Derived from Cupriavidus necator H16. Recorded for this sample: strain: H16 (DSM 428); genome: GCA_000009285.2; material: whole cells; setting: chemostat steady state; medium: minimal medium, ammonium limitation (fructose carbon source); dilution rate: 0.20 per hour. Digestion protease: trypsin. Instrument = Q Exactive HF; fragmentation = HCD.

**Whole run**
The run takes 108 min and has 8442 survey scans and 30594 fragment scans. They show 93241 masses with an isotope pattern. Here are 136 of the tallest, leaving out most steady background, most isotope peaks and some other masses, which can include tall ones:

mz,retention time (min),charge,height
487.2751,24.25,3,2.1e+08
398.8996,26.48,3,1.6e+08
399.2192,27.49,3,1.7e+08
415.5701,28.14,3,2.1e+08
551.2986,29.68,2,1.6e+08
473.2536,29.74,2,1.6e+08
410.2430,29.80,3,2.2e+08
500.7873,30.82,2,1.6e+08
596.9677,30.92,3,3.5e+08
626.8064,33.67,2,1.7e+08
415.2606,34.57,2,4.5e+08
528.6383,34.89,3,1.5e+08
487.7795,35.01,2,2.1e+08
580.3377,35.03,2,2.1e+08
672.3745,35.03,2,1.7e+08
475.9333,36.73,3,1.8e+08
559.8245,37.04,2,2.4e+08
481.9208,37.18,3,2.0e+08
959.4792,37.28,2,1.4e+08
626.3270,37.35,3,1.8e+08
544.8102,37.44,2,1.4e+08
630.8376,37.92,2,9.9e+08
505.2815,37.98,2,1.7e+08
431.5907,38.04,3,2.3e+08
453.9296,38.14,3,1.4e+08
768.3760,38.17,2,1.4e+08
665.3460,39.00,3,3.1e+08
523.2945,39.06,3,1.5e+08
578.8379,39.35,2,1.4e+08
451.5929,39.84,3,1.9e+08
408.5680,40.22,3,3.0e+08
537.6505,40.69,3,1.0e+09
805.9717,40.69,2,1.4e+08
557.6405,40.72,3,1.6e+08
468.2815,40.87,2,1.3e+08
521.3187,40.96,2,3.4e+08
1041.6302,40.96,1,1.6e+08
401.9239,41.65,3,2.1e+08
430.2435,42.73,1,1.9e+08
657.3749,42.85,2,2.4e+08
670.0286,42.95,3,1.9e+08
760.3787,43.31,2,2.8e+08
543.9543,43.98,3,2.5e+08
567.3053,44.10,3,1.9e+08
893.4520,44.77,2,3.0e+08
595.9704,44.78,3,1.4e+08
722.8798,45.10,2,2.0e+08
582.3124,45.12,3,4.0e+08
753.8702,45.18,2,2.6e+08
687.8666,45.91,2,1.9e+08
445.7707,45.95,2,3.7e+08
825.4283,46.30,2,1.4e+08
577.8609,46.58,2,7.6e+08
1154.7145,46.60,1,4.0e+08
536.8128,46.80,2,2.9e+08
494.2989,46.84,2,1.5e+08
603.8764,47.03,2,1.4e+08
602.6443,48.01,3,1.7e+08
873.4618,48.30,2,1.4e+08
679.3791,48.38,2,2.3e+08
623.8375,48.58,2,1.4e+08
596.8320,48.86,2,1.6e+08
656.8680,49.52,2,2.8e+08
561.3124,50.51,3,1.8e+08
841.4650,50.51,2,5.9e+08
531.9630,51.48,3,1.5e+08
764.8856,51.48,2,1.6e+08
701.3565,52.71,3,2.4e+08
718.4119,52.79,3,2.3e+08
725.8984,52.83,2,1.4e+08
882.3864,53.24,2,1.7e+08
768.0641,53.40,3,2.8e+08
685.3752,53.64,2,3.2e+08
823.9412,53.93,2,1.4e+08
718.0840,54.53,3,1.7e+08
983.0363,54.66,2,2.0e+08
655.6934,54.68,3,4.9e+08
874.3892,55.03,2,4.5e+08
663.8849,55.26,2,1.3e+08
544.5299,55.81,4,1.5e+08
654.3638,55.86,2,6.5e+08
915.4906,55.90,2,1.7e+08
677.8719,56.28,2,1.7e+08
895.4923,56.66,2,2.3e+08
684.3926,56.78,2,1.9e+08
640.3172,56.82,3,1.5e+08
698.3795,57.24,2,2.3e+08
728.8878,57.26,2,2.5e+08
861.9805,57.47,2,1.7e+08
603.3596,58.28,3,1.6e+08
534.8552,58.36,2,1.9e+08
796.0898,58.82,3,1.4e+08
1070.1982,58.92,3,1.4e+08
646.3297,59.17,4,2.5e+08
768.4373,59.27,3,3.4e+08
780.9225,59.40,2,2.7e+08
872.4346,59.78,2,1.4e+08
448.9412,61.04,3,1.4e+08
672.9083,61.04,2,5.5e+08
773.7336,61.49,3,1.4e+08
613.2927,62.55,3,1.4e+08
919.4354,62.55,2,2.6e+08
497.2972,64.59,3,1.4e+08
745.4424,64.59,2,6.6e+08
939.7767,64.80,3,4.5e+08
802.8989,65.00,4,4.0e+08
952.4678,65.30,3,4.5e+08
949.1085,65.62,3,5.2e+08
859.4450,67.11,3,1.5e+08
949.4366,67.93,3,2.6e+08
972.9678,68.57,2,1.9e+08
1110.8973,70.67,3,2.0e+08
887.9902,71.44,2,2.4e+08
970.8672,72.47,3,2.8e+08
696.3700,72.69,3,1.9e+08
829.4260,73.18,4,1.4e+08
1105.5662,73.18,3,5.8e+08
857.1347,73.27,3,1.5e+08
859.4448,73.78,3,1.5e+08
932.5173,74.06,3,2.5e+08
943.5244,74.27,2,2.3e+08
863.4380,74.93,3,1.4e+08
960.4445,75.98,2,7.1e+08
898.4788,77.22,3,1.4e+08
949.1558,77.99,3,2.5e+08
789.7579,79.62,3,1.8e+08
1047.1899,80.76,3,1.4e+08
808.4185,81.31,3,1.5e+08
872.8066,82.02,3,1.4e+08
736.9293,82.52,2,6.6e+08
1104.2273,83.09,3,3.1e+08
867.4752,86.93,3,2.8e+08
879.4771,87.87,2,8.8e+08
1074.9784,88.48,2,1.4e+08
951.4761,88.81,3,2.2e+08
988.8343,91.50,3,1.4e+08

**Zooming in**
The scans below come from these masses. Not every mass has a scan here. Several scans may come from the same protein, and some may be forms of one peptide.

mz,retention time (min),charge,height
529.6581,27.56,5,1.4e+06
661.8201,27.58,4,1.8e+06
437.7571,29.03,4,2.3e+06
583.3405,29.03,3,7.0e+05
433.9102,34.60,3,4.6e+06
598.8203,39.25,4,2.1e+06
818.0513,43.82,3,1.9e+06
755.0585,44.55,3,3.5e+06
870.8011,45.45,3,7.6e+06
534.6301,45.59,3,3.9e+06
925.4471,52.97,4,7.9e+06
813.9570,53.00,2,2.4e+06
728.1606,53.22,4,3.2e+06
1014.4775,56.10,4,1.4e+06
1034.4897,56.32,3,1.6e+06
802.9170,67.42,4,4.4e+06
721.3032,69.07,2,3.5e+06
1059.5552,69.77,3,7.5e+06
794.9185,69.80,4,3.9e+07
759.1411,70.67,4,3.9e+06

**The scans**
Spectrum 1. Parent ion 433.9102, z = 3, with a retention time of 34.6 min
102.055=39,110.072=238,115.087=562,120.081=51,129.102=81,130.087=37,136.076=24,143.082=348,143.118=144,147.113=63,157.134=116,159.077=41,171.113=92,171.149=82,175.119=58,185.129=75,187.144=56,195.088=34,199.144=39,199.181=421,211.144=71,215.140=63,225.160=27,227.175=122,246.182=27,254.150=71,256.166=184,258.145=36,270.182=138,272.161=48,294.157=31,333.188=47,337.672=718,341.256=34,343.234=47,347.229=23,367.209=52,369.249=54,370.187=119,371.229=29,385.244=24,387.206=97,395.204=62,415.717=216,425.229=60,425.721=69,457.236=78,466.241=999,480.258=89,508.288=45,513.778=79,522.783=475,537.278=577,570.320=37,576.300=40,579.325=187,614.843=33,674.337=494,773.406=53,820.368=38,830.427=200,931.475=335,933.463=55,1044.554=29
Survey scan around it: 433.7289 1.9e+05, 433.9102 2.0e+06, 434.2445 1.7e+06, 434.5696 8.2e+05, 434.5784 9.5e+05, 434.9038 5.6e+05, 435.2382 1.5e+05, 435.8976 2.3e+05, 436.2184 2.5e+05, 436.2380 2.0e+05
Interpreted peaks: 175.119 -> y1 +R; 333.188 -> y3 +TG; 480.258 -> y4 +F; 537.278 -> y5 +G; 674.337 -> y6 +H; 337.672 -> y6 2+; 773.406 -> y7 +V; 387.206 -> y7 2+; 830.427 -> y8 +G; 415.717 -> y8 2+; 931.475 -> y9 +T; 466.241 -> y9 2+; 1044.554 -> y10 +I; 522.783 -> y10 2+; 579.325 -> y11 2+ +L; 614.843 -> y12 2+ +A; 143.082 -> b2 +AA; 256.166 -> b3 +L; 369.249 -> b4 +I; 457.236 -> y9-H2O 2+; 513.778 -> y10-H2O 2+; 570.320 -> y11-H2O 2+; 115.087 -> a2; 341.256 -> a4; 157.134 -> AL-CO internal; 159.077 -> TG internal; 185.129 -> AL internal; 187.144 -> IT-CO internal; 195.088 -> HG internal; 199.181 -> LI-CO internal; 215.140 -> IT internal; 227.175 -> LI internal; 254.150 -> ITG-H2O internal; 258.145 -> TGV internal; 272.161 -> ITG internal; 294.157 -> GVH internal; 371.229 -> ITGV internal; 385.244 -> LITG internal; 395.204 -> TGVH internal; 110.072 -> imm(H); 120.081 -> imm(F)
Match: AALITGVHGFTGR - 0.99
From: NAD-dependent epimerase/dehydratase family protein (E6A55_14785, A0AAE5ZH79)

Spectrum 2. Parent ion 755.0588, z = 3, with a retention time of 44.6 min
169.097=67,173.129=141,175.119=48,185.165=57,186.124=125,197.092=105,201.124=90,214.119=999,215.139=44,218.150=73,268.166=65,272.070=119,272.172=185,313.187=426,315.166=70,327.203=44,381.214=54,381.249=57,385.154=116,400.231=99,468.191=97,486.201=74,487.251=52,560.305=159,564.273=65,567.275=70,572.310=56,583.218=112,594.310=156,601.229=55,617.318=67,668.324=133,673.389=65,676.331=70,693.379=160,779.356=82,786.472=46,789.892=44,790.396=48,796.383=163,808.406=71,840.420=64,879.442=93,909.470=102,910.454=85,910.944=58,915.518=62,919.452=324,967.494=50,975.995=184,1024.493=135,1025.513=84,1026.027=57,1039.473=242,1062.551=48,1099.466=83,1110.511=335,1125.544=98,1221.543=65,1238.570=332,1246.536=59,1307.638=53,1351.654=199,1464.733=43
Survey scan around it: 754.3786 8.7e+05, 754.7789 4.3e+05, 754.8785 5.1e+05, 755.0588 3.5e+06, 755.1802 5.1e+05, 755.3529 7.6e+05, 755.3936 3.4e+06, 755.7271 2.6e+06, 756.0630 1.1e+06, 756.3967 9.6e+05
Interpreted peaks: 175.119 -> y1 +R; 272.172 -> y2 +P; 400.231 -> y3 +Q; 594.310 -> y5 +GH; 693.379 -> y6 +V; 808.406 -> y7 +D; 879.442 -> y8 +A; 1039.473 -> y9 +C(cam); 1110.511 -> y10 +A; 1238.570 -> y11 +Q; 1351.654 -> y12 +L; 676.331 -> y12 2+; 1464.733 -> y13 +L; 789.892 -> y14 2+ +N; 840.420 -> y15 2+ +T; 919.452 -> y17 2+ +GT; 975.995 -> y18 2+ +L; 214.119 -> b2 +VN; 313.187 -> b3 +V; 790.396 -> y7-H2O; 1221.543 -> y11-NH3; 910.454 -> y17-H2O 2+; 910.944 -> y17-NH3 2+; 197.092 -> b2-NH3; 186.124 -> a2; 327.203 -> NVL internal
Match: VNVLGTTNLLQAC(cam)ADVGHQPR - 0.99
From: NAD-dependent epimerase/dehydratase family protein (E6A55_14785, A0AAE5ZH79)

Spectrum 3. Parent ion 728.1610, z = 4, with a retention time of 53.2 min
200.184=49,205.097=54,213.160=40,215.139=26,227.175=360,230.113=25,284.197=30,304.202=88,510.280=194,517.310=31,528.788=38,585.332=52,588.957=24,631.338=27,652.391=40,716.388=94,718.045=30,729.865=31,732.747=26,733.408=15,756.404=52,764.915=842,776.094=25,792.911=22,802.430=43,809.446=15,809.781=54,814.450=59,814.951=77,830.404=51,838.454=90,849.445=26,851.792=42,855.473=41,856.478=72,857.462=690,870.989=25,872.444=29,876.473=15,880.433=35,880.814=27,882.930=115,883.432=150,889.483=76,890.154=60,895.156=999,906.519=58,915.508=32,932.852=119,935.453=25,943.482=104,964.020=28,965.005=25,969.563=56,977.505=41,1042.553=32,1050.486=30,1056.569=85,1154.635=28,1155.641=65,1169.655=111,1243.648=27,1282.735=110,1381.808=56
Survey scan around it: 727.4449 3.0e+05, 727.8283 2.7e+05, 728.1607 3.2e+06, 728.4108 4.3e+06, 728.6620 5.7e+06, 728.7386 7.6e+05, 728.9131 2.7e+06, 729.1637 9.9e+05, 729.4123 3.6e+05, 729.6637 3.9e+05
Interpreted peaks: 517.310 -> y4; 977.505 -> y8; 631.338 -> y10 2+ +QR; 716.388 -> y12 2+ +GL; 764.915 -> y13 2+ +P; 510.280 -> y13 3+; 814.450 -> y14 2+ +V; 870.989 -> y15 2+ +L; 906.519 -> y16 2+ +A; 964.020 -> y17 2+ +D; 732.747 -> y19 3+ +RL; 809.446 -> y21 3+ +TE; 838.454 -> y22 3+ +S; 857.462 -> y23 3+ +G; 895.156 -> y24 3+ +I; 932.852 -> y25 3+ +L; 227.175 -> b2 +LL; 1169.655 -> b11; 585.332 -> b11 2+; 1282.735 -> b12 +L; 1381.808 -> b13 +V; 1243.648 -> y10-H2O; 756.404 -> y13-NH3 2+; 1154.635 -> y20-NH3 2+; 213.160 -> LV internal; 215.139 -> TL internal; 230.113 -> QT internal; 284.197 -> LIG internal; 814.951 -> y14 2+ isotope
Match: LLIGSTERLDALVPGLQRPSFEQTLR - 0.99
From: NAD-dependent epimerase/dehydratase family protein (E6A55_14785, A0AAE5ZH79)

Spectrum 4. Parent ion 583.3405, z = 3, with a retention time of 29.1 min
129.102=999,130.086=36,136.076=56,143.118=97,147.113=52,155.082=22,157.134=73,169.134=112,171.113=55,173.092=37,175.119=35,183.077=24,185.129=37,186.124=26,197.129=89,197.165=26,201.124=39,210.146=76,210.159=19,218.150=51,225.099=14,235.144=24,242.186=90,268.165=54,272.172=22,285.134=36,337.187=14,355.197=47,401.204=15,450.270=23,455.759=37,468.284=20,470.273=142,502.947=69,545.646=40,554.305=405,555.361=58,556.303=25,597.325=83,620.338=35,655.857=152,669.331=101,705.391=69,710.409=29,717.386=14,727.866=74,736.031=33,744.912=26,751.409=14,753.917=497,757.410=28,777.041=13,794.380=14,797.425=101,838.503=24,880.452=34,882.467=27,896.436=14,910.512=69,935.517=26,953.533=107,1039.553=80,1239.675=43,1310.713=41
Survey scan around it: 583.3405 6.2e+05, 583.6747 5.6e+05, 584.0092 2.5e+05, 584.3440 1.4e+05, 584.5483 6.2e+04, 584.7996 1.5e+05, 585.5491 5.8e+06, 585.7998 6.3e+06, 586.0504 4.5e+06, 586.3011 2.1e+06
Interpreted peaks: 175.119 -> y1 +R; 272.172 -> y2 +P; 554.305 -> y5 +PNA; 669.331 -> y6 +D; 797.425 -> y7 +K; 910.512 -> y8 +I; 455.759 -> y8 2+; 1039.553 -> y9 +E; 1239.675 -> y11 +SL; 620.338 -> y11 2+; 1310.713 -> y12 +A; 655.857 -> y12 2+; 705.391 -> y13 2+ +V; 753.917 -> y14 2+ +P; 502.947 -> y14 3+; 545.646 -> y15 3+ +K; 242.186 -> b2 +IK; 838.503 -> b8; 744.912 -> y14-H2O 2+; 268.165 -> PVA internal; 355.197 -> PVAS internal; 401.204 -> ASLE internal; 468.284 -> PVASL internal; 597.325 -> PVASLE internal
Match: IKPVASLEIKDPNAPR - 0.99
From: Cytochrome c5 family protein (H16_A3614, Q0K5Q0)

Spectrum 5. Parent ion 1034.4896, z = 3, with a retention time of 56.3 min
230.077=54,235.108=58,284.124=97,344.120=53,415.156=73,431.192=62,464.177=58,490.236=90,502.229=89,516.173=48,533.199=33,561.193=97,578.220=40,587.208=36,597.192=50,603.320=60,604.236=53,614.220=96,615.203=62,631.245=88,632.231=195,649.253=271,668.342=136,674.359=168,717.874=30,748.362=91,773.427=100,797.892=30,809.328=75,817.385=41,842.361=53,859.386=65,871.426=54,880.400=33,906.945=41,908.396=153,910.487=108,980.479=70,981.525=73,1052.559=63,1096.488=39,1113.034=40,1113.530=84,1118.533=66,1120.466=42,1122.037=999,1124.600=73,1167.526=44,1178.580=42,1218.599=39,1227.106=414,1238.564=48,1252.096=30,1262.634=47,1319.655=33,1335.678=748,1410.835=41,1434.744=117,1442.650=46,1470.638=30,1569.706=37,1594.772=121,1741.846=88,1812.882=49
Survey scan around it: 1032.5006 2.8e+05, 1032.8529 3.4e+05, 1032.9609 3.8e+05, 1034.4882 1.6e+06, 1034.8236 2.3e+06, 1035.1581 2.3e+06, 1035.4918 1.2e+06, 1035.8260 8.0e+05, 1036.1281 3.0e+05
Interpreted peaks: 490.236 -> y4; 603.320 -> y5 +L; 674.359 -> y6 +A; 773.427 -> y7 +V; 910.487 -> y8 +H; 981.525 -> y9 +A; 1052.559 -> y10 +A; 1335.678 -> y13 +PDA; 668.342 -> y13 2+; 1434.744 -> y14 +V; 717.874 -> y14 2+; 1594.772 -> y15 +C(cam); 797.892 -> y15 2+; 1741.846 -> y16 +F; 871.426 -> y16 2+; 1812.882 -> y17 +A; 906.945 -> y17 2+; 980.479 -> y18 2+ +F; 1122.037 -> y21 2+ +PGE; 1178.580 -> y22 2+ +I; 1227.106 -> y23 2+ +P; 1262.634 -> y24 2+ +A; 1319.655 -> y25 2+ +N; 235.108 -> b2 +SF; 464.177 -> b4 +ND; 578.220 -> b5 +N; 649.253 -> b6 +A; 1113.034 -> y21-H2O 2+; 1113.530 -> y21-NH3 2+; 1218.599 -> y23-NH3 2+; 561.193 -> b5-NH3; 631.245 -> b6-H2O; 632.231 -> b6-NH3; 842.361 -> b8-NH3; 230.077 -> ND internal; 284.124 -> PGE internal; 344.120 -> NDN internal; 415.156 -> NDNA internal; 431.192 -> PGEF internal; 502.229 -> PGEFA internal
Match: SFNDNAPIPGEFAFC(cam)VPDAAAHVALSNNR - 0.99
From: Phospholipid-binding protein (H16_A0492, Q0KEC9)

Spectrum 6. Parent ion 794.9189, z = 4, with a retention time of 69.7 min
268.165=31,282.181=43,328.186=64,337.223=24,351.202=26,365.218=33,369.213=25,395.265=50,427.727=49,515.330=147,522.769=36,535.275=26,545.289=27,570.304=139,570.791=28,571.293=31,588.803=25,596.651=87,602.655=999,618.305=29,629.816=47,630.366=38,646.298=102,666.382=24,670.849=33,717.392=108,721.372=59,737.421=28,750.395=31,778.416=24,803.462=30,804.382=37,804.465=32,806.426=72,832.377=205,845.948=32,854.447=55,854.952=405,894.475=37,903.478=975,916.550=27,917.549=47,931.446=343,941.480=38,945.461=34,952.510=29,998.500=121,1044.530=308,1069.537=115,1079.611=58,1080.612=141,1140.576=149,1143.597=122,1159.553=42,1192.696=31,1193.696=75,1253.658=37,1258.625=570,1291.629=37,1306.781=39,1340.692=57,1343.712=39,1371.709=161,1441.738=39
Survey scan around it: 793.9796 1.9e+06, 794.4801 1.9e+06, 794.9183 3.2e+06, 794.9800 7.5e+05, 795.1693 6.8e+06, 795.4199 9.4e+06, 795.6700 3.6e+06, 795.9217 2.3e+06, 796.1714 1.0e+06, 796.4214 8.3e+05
Interpreted peaks: 515.330 -> y5; 717.392 -> y7 +SD; 854.447 -> y8 +H; 427.727 -> y8 2+; 941.480 -> y9 +S; 998.500 -> y10 +G; 1069.537 -> y11 +A; 535.275 -> y11 2+; 1140.576 -> y12 +A; 570.791 -> y12 2+; 1253.658 -> y13 +I; 1340.692 -> y14 +S; 670.849 -> y14 2+; 1441.738 -> y15 +T; 721.372 -> y15 2+; 806.426 -> y17 2+ +GL; 854.952 -> y18 2+ +P; 570.304 -> y18 3+; 903.478 -> y19 2+ +P; 602.655 -> y19 3+; 646.298 -> b5; 832.377 -> b6 +W; 931.446 -> b7 +V; 1044.530 -> b8 +L; 522.769 -> b8 2+; 1143.597 -> b9 +V; 1258.625 -> b10 +D; 629.816 -> b10 2+; 1371.709 -> b11 +I; 845.948 -> y18-H2O 2+; 894.475 -> y19-H2O 2+; 618.305 -> a5; 804.382 -> a6; 1343.712 -> a11; 268.165 -> PGL internal; 328.186 -> LVD internal; 365.218 -> IPPG internal; 369.213 -> PGLT internal; 571.293 -> y12 2+ isotope
Match: VDFFHWVLVDIPPGLTSIAAGSHSDGVIAR - 0.99
From: Phospholipid-binding protein (H16_A0492, Q0KEC9)

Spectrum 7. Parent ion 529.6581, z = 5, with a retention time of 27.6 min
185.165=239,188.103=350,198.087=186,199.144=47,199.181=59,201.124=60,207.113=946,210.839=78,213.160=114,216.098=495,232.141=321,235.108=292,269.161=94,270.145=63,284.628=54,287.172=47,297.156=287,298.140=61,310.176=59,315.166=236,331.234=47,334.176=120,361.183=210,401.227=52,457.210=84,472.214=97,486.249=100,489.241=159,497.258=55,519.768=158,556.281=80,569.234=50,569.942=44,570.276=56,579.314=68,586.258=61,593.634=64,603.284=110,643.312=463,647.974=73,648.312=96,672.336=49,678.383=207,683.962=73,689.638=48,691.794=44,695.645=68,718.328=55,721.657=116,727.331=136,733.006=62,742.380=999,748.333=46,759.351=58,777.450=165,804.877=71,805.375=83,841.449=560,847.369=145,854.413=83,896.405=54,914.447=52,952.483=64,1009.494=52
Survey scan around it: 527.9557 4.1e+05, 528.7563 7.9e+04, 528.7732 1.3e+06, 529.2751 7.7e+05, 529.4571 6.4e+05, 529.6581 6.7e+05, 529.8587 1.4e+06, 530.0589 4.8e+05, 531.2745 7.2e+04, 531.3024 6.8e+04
Interpreted peaks: 232.141 -> y2 +GR; 361.183 -> y3 +E; 489.241 -> y4 +Q; 603.284 -> y5 +N; 733.006 -> y19 3+; 235.108 -> b2 +SF; 334.176 -> b3 +V; 647.974 -> b17 3+; 472.214 -> y4-NH3; 586.258 -> y5-NH3; 207.113 -> a2; 648.312 -> b17 3+ isotope
Match: SFVLIC(cam)HDRDVPSKGDDVNQEGR picked at isotope +1 - 0.90
From: Phospholipid-binding protein (H16_A0492, Q0KEC9)

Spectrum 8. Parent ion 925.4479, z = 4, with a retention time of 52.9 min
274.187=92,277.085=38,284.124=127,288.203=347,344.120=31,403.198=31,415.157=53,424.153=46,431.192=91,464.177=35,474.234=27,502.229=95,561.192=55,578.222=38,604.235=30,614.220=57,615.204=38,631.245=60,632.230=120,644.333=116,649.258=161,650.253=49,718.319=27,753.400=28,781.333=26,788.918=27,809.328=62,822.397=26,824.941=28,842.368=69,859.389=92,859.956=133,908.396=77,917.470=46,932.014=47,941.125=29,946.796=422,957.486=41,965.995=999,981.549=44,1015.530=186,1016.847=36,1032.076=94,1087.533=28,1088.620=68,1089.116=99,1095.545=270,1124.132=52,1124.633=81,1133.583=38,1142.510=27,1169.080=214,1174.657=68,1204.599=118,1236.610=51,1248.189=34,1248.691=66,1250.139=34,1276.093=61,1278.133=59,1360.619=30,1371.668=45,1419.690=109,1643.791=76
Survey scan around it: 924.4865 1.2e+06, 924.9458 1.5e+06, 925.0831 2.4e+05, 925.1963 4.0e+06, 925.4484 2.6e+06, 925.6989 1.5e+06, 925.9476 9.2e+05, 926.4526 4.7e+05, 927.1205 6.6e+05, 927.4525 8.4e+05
Interpreted peaks: 288.203 -> y2 +LR; 753.400 -> y13 2+; 788.918 -> y14 2+ +A; 859.956 -> y16 2+ +AA; 917.470 -> y17 2+ +D; 965.995 -> y18 2+ +P; 644.333 -> y18 3+; 1015.530 -> y19 2+ +V; 1095.545 -> y20 2+ +C(cam); 1169.080 -> y21 2+ +F; 1204.599 -> y22 2+ +A; 1278.133 -> y23 2+ +F; 1419.690 -> y26 2+ +PGE; 946.796 -> y26 3+; 1016.847 -> y28 3+ +PI; 464.177 -> b4; 578.222 -> b5 +N; 649.258 -> b6 +A; 859.389 -> b8 +PI; 1142.510 -> b11 +PGE; 1360.619 -> b13 +FA; 957.486 -> y18-NH3 2+; 561.192 -> b5-NH3; 631.245 -> b6-H2O; 632.230 -> b6-NH3; 842.368 -> b8-NH3; 284.124 -> PGE internal; 344.120 -> NDN internal; 415.157 -> NDNA internal; 431.192 -> PGEF internal; 502.229 -> PGEFA internal
Match: SFNDNAPIPGEFAFC(cam)VPDAAAHVALSNNRNPDLR picked at isotope +2 - 0.90
From: Phospholipid-binding protein (H16_A0492, Q0KEC9)

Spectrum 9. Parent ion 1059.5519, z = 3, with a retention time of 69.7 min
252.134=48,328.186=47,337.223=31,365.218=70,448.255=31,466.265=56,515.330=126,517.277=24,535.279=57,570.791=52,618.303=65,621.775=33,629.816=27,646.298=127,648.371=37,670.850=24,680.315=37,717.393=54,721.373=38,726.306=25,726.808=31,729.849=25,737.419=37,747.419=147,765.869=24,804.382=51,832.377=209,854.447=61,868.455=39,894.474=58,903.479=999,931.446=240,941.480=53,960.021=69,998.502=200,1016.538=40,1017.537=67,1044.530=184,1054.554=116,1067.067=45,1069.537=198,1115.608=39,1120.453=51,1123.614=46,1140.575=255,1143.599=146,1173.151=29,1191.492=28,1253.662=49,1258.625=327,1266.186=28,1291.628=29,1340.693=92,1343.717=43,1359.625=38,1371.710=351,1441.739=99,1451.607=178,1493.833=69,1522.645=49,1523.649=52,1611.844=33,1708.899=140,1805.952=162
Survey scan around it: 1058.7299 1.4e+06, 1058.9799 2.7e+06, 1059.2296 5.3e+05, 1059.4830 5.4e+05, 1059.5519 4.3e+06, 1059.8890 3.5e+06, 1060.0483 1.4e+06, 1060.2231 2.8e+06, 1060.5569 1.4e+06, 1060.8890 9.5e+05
Same neutral mass as scan 6, at another charge and at about the same time. Recurring here: scan 6's y12, y12 2+, y13, y14, y14 2+, y15, y15 2+ and y19 2+.
Interpreted peaks: 515.330 -> y5; 717.393 -> y7 +SD; 854.447 -> y8 +H; 941.480 -> y9 +S; 998.502 -> y10 +G; 1069.537 -> y11 +A; 1140.575 -> y12 +A; 570.791 -> y12 2+; 1253.662 -> y13 +I; 1340.693 -> y14 +S; 670.850 -> y14 2+; 1441.739 -> y15 +T; 721.373 -> y15 2+; 1611.844 -> y17 +GL; 1708.899 -> y18 +P; 1805.952 -> y19 +P; 903.479 -> y19 2+; 960.021 -> y20 2+ +I; 1017.537 -> y21 2+ +D; 1067.067 -> y22 2+ +V; 1123.614 -> y23 2+ +L; 1173.151 -> y24 2+ +V; 1266.186 -> y25 2+ +W; 646.298 -> b5; 832.377 -> b6 +W; 931.446 -> b7 +V; 1044.530 -> b8 +L; 1143.599 -> b9 +V; 1258.625 -> b10 +D; 629.816 -> b10 2+; 1371.710 -> b11 +I; 894.474 -> y19-H2O 2+; 618.303 -> a5; 804.382 -> a6; 1016.538 -> a8; 1115.608 -> a9; 1343.717 -> a11; 252.134 -> PPG internal; 328.186 -> LVD internal; 365.218 -> IPPG internal; 466.265 -> PPGLT internal
Match: VDFFHWVLVDIPPGLTSIAAGSHSDGVIAR - 0.99
From: Phospholipid-binding protein (H16_A0492, Q0KEC9)
Likely also present: LEEHGAMEYTVVVAAAASDSAAMQYLAPYAGC(cam)TMGEYFR [z=4] - 1120.453 -> y9; 1191.492 -> y10; 1359.625 -> b12; 1451.607 -> y12; 1522.645 -> y13

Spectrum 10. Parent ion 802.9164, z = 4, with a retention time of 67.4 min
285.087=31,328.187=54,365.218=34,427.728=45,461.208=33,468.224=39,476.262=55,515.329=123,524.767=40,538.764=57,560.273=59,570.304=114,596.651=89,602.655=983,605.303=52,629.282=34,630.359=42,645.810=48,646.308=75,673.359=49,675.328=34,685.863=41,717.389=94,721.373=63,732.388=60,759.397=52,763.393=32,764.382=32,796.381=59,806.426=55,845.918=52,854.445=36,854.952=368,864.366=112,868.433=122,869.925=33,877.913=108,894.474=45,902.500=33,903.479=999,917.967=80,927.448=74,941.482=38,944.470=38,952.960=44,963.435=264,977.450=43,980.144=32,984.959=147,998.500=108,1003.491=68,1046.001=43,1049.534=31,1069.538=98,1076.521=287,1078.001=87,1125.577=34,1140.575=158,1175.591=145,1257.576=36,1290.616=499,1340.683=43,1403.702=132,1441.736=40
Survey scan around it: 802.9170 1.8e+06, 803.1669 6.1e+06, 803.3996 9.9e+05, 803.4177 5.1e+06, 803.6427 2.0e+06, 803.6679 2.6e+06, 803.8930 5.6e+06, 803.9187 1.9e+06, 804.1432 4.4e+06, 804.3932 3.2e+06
Against scan 6, this peptide measures about 31.99 Da heavier. Recurring here: scan 6's y14, y15, y15 2+, y17 2+, y18 2+, y18 3+, y19 2+ and y19 3+. Shifted by that mass, divided by the ion's charge: that scan's b6 to 864.366, b7 to 963.435, b8 to 1076.521, b8 2+ to 538.764, b9 to 1175.591.
Interpreted peaks: 515.329 -> y5; 630.359 -> y6 +D; 717.389 -> y7 +S; 854.445 -> y8 +H; 427.728 -> y8 2+; 941.482 -> y9 +S; 998.500 -> y10 +G; 1069.538 -> y11 +A; 1140.575 -> y12 +A; 1340.683 -> y14 +SI; 1441.736 -> y15 +T; 721.373 -> y15 2+; 806.426 -> y17 2+ +GL; 854.952 -> y18 2+ +P; 570.304 -> y18 3+; 903.479 -> y19 2+ +P; 602.655 -> y19 3+; 864.366 -> b6; 963.435 -> b7 +V; 1076.521 -> b8 +L; 538.764 -> b8 2+; 1175.591 -> b9 +V; 1290.616 -> b10 +D; 645.810 -> b10 2+; 1403.702 -> b11 +I; 894.474 -> y19-H2O 2+; 1125.577 -> b21-H2O 2+; 328.187 -> LVD internal; 365.218 -> IPPG internal; 646.308 -> b10 2+ isotope
Match: VDFFHW(diox)VLVDIPPGLTSIAAGSHSDGVIAR - 0.85
From: Phospholipid-binding protein (H16_A0492, Q0KEC9)

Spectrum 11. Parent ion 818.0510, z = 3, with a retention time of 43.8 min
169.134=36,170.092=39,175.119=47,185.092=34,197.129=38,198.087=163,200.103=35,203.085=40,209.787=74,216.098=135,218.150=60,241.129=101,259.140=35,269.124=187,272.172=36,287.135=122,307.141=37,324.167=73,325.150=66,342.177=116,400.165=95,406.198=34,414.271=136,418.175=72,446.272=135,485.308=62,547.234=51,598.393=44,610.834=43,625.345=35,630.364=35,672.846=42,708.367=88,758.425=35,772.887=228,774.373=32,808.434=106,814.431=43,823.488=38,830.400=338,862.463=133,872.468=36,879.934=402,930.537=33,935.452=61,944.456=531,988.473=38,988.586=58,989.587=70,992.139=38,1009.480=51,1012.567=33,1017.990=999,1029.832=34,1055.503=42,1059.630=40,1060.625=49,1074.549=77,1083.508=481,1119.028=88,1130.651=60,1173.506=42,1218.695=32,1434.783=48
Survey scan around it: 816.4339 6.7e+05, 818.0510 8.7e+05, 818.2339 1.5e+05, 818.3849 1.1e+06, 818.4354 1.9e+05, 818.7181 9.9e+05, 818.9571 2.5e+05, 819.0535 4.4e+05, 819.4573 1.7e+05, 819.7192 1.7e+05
Interpreted peaks: 175.119 -> y1 +R; 446.272 -> y4 +TLG; 862.463 -> y8; 1074.549 -> y10 +PD; 672.846 -> y12 2+ +NR; 708.367 -> y13 2+ +A; 772.887 -> y14 2+ +E; 830.400 -> y15 2+ +D; 879.934 -> y16 2+ +V; 944.456 -> y17 2+ +E; 1017.990 -> y18 2+ +F; 1083.508 -> y19 2+ +M; 1119.028 -> y20 2+ +A; 216.098 -> b3 +GGT; 287.135 -> b4 +A; 418.175 -> b5 +M; 935.452 -> y17-H2O 2+; 1009.480 -> y18-NH3 2+; 198.087 -> b3-H2O; 269.124 -> b4-H2O; 400.165 -> b5-H2O; 547.234 -> b6-H2O; 259.140 -> a4; 203.085 -> AM internal
Match: GGTAMFEVDEANRPDTSLDTLGR - 0.99
From: Acetyl-CoA acetyltransferase (H16_A1713, Q0K0C1)

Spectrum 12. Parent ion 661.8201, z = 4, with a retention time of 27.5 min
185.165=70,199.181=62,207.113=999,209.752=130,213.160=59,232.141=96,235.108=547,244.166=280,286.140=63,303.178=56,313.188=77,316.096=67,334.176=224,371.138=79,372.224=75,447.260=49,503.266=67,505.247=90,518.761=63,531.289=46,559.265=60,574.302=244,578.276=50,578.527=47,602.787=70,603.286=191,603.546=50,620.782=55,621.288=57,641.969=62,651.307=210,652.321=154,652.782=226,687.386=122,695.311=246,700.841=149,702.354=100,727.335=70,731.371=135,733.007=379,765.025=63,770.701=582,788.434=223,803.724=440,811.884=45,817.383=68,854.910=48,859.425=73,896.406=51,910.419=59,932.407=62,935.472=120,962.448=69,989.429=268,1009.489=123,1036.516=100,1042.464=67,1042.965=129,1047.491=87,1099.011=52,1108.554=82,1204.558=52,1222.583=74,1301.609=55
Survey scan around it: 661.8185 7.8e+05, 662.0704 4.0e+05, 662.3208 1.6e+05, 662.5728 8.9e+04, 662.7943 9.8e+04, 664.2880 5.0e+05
Interpreted peaks: 232.141 -> y2 +GR; 603.286 -> y5 +NQE; 702.354 -> y6 +V; 817.383 -> y7 +D; 932.407 -> y8 +D; 989.429 -> y9 +G; 559.265 -> y10 2+ +K; 1204.558 -> y11 +S; 602.787 -> y11 2+; 1301.609 -> y12 +P; 651.307 -> y12 2+; 700.841 -> y13 2+ +V; 962.448 -> y17 2+; 641.969 -> y17 3+; 1042.464 -> y18 2+ +C(cam); 695.311 -> y18 3+; 1099.011 -> y19 2+ +I; 733.007 -> y19 3+; 770.701 -> y20 3+ +L; 578.276 -> y20 4+; 803.724 -> y21 3+ +V; 235.108 -> b2 +SF; 334.176 -> b3 +V; 447.260 -> b4 +L; 207.113 -> a2; 185.165 -> VL-CO internal; 213.160 -> VL internal; 313.188 -> PSK internal; 578.527 -> y20 4+ isotope; 1042.965 -> y18 2+ isotope
Match: SFVLIC(cam)HDRDVPSKGDDVNQEGR picked at isotope +1 - 0.99
From: Phospholipid-binding protein (H16_A0492, Q0KEC9)

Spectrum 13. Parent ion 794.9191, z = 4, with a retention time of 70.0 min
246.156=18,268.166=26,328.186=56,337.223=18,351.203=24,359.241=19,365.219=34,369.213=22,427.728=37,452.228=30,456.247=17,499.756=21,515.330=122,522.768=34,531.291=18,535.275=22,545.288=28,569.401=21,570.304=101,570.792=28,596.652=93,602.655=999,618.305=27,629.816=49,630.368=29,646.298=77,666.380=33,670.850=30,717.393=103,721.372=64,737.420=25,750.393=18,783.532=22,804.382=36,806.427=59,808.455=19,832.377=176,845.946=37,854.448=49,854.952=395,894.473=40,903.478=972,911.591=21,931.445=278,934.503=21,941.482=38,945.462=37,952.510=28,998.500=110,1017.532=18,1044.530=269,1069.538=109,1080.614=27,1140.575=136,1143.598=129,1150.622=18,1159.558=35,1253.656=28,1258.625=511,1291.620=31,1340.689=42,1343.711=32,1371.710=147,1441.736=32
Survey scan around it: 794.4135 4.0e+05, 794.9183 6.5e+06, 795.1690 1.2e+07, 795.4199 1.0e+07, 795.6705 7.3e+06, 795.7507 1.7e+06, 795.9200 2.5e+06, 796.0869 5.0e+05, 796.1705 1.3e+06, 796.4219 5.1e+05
The same precursor as scan 6 and at about the same time. Shared peaks include scan 6's y14 2+, y15, y15 2+, y17 2+, y18 2+, y18 3+, y19 2+ and y19 3+.
Interpreted peaks: 246.156 -> y2 +AR; 359.241 -> y3 +I; 515.330 -> y5 +GV; 717.393 -> y7 +SD; 854.448 -> y8 +H; 427.728 -> y8 2+; 941.482 -> y9 +S; 998.500 -> y10 +G; 499.756 -> y10 2+; 1069.538 -> y11 +A; 535.275 -> y11 2+; 1140.575 -> y12 +A; 570.792 -> y12 2+; 1253.656 -> y13 +I; 1340.689 -> y14 +S; 670.850 -> y14 2+; 1441.736 -> y15 +T; 721.372 -> y15 2+; 806.427 -> y17 2+ +GL; 854.952 -> y18 2+ +P; 570.304 -> y18 3+; 903.478 -> y19 2+ +P; 602.655 -> y19 3+; 1017.532 -> y21 2+ +DI; 646.298 -> b5; 832.377 -> b6 +W; 931.445 -> b7 +V; 1044.530 -> b8 +L; 522.768 -> b8 2+; 1143.598 -> b9 +V; 1258.625 -> b10 +D; 629.816 -> b10 2+; 1371.710 -> b11 +I; 845.946 -> y18-H2O 2+; 894.473 -> y19-H2O 2+; 618.305 -> a5; 804.382 -> a6; 1343.711 -> a11; 268.166 -> PGL internal; 328.186 -> LVD internal; 365.219 -> IPPG internal; 369.213 -> PGLT internal; 456.247 -> PGLTS internal
Match: VDFFHWVLVDIPPGLTSIAAGSHSDGVIAR - 0.99
From: Phospholipid-binding protein (H16_A0492, Q0KEC9)

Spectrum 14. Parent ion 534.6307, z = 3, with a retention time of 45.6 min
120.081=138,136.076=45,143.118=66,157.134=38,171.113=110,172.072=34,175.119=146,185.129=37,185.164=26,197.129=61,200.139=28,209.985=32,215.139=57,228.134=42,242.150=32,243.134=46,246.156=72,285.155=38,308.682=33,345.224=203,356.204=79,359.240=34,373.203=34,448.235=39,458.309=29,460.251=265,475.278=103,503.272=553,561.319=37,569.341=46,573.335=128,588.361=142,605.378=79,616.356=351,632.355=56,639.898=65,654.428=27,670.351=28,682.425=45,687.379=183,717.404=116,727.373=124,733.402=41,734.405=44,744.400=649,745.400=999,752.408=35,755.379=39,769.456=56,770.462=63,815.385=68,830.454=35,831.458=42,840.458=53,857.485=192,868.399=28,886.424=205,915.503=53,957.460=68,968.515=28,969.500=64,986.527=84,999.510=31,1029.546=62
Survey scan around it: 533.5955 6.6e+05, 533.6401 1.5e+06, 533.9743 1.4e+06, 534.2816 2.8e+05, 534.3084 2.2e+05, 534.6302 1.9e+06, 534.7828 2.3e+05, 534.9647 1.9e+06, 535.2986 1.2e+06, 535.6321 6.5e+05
Interpreted peaks: 175.119 -> y1 +R; 246.156 -> y2 +A; 345.224 -> y3 +V; 460.251 -> y4 +D; 573.335 -> y5 +L; 687.379 -> y6 +N; 744.400 -> y7 +G; 857.485 -> y8 +L; 986.527 -> y9 +E; 356.204 -> b4; 503.272 -> b5 +F; 616.356 -> b6 +I; 308.682 -> b6 2+; 745.400 -> b7 +E; 373.203 -> b7 2+; 915.503 -> b9 +LG; 1029.546 -> b10 +N; 670.351 -> y6-NH3; 727.373 -> y7-NH3; 968.515 -> y9-H2O; 969.500 -> y9-NH3; 243.134 -> b5-H2O 2+; 475.278 -> a5; 588.361 -> a6; 717.404 -> a7; 143.118 -> LG-CO internal; 171.113 -> LG internal; 172.072 -> GN internal; 200.139 -> NL-CO internal; 228.134 -> NL internal; 285.155 -> LGN internal; 120.081 -> imm(F)
Match: RGAAFIELGNLDVAR - 0.99
From: NAD-dependent epimerase/dehydratase family protein (E6A55_14785, A0AAE5ZH79)
Likely also present: LREIGISPTALLC(cam)R [z=3] - 448.235 -> y3; 561.319 -> y4; 569.341 -> b5; 632.355 -> y5; 682.425 -> b6; 733.402 -> y6; 769.456 -> b7; 830.454 -> y7

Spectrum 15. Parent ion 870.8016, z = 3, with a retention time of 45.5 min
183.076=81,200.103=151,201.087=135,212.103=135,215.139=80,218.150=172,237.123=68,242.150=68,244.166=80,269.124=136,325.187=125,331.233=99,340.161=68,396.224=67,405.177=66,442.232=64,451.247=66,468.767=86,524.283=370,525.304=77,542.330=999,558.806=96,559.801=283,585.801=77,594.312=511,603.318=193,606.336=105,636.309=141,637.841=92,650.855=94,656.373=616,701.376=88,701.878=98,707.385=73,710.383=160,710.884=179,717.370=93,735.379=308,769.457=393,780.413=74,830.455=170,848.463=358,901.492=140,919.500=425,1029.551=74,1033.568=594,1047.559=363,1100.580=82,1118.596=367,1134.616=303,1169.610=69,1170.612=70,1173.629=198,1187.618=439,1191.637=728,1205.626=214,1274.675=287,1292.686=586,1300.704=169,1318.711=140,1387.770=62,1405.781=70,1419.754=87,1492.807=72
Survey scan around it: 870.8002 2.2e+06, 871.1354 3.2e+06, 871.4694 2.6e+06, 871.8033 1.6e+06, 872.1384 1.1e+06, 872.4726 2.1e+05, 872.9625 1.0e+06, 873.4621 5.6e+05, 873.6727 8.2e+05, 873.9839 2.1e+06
Interpreted peaks: 218.150 -> y2 +AK; 331.233 -> y3 +L; 542.330 -> y5 +PN; 656.373 -> y6 +N; 769.457 -> y7 +L; 1033.568 -> y9 +YT; 1134.616 -> y10 +T; 1191.637 -> y11 +G; 1292.686 -> y12 +T; 1405.781 -> y13 +L; 1492.807 -> y14 +S; 201.087 -> b2 +EA; 442.232 -> b4 +IQ; 636.309 -> b6 +GH; 735.379 -> b7 +V; 848.463 -> b8 +L; 919.500 -> b9 +A; 1047.559 -> b10 +Q; 524.283 -> b10 2+; 1118.596 -> b11 +A; 559.801 -> b11 2+; 1205.626 -> b12 +S; 603.318 -> b12 2+; 1318.711 -> b13 +L; 1419.754 -> b14 +T; 710.383 -> b14 2+; 525.304 -> y5-NH3; 558.806 -> y10-H2O 2+; 1173.629 -> y11-H2O; 1274.675 -> y12-H2O; 637.841 -> y12-H2O 2+; 1387.770 -> y13-H2O; 183.076 -> b2-H2O; 717.370 -> b7-H2O; 830.455 -> b8-H2O; 901.492 -> b9-H2O; 451.247 -> b9-H2O 2+; 1029.551 -> b10-H2O; 1100.580 -> b11-H2O; 1187.618 -> b12-H2O; 594.312 -> b12-H2O 2+; 1300.704 -> b13-H2O; 650.855 -> b13-H2O 2+; 701.376 -> b14-H2O 2+; 780.413 -> b16-H2O 2+; 707.385 -> a7; 200.103 -> AQ internal; 212.103 -> NP internal; 215.139 -> LT internal; 242.150 -> IQ internal; 325.187 -> LNP internal; 396.224 -> PNLA internal; 701.878 -> b14-H2O 2+ isotope; 710.884 -> b14 2+ isotope
Match: EAIQGHVLAQASLTGTYTLNPNLAK - 0.99
From: Phospholipid-binding protein (H16_A0492, Q0KEC9)

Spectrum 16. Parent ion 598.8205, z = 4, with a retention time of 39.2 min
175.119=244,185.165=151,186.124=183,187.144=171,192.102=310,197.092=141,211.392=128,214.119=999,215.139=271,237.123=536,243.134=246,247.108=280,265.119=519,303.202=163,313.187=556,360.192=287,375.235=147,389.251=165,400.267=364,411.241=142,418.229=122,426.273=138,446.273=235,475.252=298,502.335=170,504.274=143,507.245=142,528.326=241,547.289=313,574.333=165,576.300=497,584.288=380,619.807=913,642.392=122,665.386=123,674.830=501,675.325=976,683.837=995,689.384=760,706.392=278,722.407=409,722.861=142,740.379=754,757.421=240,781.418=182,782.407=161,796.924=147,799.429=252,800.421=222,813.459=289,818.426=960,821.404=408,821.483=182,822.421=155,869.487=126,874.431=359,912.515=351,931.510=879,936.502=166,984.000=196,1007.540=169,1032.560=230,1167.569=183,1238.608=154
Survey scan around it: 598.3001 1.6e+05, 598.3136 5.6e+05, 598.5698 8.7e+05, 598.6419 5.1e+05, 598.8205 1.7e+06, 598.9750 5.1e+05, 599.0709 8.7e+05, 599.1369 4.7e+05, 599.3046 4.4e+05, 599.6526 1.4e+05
Interpreted peaks: 400.267 -> y3 +PRK; 528.326 -> y4 +Q; 665.386 -> y5 +H; 722.407 -> y6 +G; 411.241 -> y7 2+ +V; 936.502 -> y8 +D; 1007.540 -> y9 +A; 504.274 -> y9 2+; 1167.569 -> y10 +C(cam); 584.288 -> y10 2+; 1238.608 -> y11 +A; 619.807 -> y11 2+; 683.837 -> y12 2+ +Q; 740.379 -> y13 2+ +L; 796.924 -> y14 2+ +L; 214.119 -> b2 +VN; 313.187 -> b3 +V; 426.273 -> b4 +L; 799.429 -> b8; 912.515 -> b9 +L; 674.830 -> y12-H2O 2+; 675.325 -> y12-NH3 2+; 197.092 -> b2-NH3; 781.418 -> b8-H2O; 782.407 -> b8-NH3; 186.124 -> a2
Match: VNVLGTTNLLQAC(cam)ADVGHQPRK picked at isotope +1 - 0.99
From: NAD-dependent epimerase/dehydratase family protein (E6A55_14785, A0AAE5ZH79)

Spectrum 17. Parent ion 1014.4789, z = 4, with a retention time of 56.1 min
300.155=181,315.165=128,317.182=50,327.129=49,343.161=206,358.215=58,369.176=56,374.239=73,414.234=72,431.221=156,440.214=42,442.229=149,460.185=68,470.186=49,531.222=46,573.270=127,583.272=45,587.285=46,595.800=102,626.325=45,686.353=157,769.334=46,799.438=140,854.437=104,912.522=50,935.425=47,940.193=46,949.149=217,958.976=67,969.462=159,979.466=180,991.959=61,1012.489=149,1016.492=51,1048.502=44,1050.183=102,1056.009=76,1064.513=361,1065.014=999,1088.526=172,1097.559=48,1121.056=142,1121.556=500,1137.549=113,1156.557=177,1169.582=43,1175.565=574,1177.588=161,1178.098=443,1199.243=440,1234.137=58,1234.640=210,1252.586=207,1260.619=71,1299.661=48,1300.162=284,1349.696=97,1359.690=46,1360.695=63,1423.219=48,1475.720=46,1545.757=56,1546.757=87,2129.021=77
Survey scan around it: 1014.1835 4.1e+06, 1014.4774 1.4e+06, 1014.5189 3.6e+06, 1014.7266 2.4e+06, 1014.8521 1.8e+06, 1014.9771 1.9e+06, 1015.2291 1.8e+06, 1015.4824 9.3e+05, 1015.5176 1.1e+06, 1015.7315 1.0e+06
Interpreted peaks: 431.221 -> y6 2+; 595.800 -> y9 2+ +ITD; 979.466 -> y26 3+; 1012.489 -> y27 3+ +V; 1050.183 -> y28 3+ +I; 1088.526 -> y29 3+ +D; 1137.549 -> y30 3+ +F; 1156.557 -> y31 3+ +G; 1175.565 -> y32 3+ +G; 1199.243 -> y33 3+ +A; 1252.586 -> y34 3+ +C(cam); 300.155 -> b3 +DAL; 460.185 -> b4 +C(cam); 531.222 -> b5 +A; 587.285 -> y9-NH3 2+
Match: DALC(cam)AGGFDIVGTC(cam)ARPSESTSGEVVLDITDLEQC(cam)RR - 0.90
From: NAD-dependent epimerase/dehydratase family protein (E6A55_14785, A0AAE5ZH79)

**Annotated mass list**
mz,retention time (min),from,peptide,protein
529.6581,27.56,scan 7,SFVLIC(cam)HDRDVPSKGDDVNQEGR picked at isotope +1,Phospholipid-binding protein (Q0KEC9)
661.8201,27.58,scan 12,SFVLIC(cam)HDRDVPSKGDDVNQEGR picked at isotope +1,Phospholipid-binding protein (Q0KEC9)
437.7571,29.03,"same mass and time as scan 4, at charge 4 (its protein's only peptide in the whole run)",IKPVASLEIKDPNAPR,Cytochrome c5 family protein (Q0K5Q0) (rests on one peptide)
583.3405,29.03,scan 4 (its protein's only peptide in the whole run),IKPVASLEIKDPNAPR,Cytochrome c5 family protein (Q0K5Q0) (rests on one peptide)
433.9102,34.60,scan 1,AALITGVHGFTGR,NAD-dependent epimerase/dehydratase family protein (A0AAE5ZH79)
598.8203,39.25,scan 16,VNVLGTTNLLQAC(cam)ADVGHQPRK picked at isotope +1,NAD-dependent epimerase/dehydratase family protein (A0AAE5ZH79)
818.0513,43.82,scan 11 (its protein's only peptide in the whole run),GGTAMFEVDEANRPDTSLDTLGR,Acetyl-CoA acetyltransferase (Q0K0C1) (rests on one peptide)
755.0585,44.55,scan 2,VNVLGTTNLLQAC(cam)ADVGHQPR,NAD-dependent epimerase/dehydratase family protein (A0AAE5ZH79)
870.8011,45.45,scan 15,EAIQGHVLAQASLTGTYTLNPNLAK,Phospholipid-binding protein (Q0KEC9)
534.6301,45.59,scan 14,RGAAFIELGNLDVAR,NAD-dependent epimerase/dehydratase family protein (A0AAE5ZH79)
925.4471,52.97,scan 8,SFNDNAPIPGEFAFC(cam)VPDAAAHVALSNNRNPDLR picked at isotope +2,Phospholipid-binding protein (Q0KEC9)
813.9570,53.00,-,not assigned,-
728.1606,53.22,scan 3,LLIGSTERLDALVPGLQRPSFEQTLR,NAD-dependent epimerase/dehydratase family protein (A0AAE5ZH79)
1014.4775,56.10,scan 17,DALC(cam)AGGFDIVGTC(cam)ARPSESTSGEVVLDITDLEQC(cam)RR,NAD-dependent epimerase/dehydratase family protein (A0AAE5ZH79)
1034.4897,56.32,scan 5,SFNDNAPIPGEFAFC(cam)VPDAAAHVALSNNR,Phospholipid-binding protein (Q0KEC9)
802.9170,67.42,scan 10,VDFFHW(diox)VLVDIPPGLTSIAAGSHSDGVIAR,Phospholipid-binding protein (Q0KEC9)
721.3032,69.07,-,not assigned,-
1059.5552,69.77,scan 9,VDFFHWVLVDIPPGLTSIAAGSHSDGVIAR,Phospholipid-binding protein (Q0KEC9)
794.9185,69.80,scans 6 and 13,VDFFHWVLVDIPPGLTSIAAGSHSDGVIAR,Phospholipid-binding protein (Q0KEC9)
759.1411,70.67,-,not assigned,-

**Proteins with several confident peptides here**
- Scans 1, 2, 3, 14, 16 and 17: 6 peptides of NAD-dependent epimerase/dehydratase family protein (E6A55_14785, A0AAE5ZH79). These scans cover residues 11-23, 27-63, 93-114, 192-206 and 272-297 of its 302 residues.
- Scans 5, 6, 7, 8, 9, 10, 12, 13 and 15: 5 peptides of Phospholipid-binding protein (H16_A0492, Q0KEC9). These scans cover residues 7-40, 50-72, 81-110 and 191-215 of its 215 residues.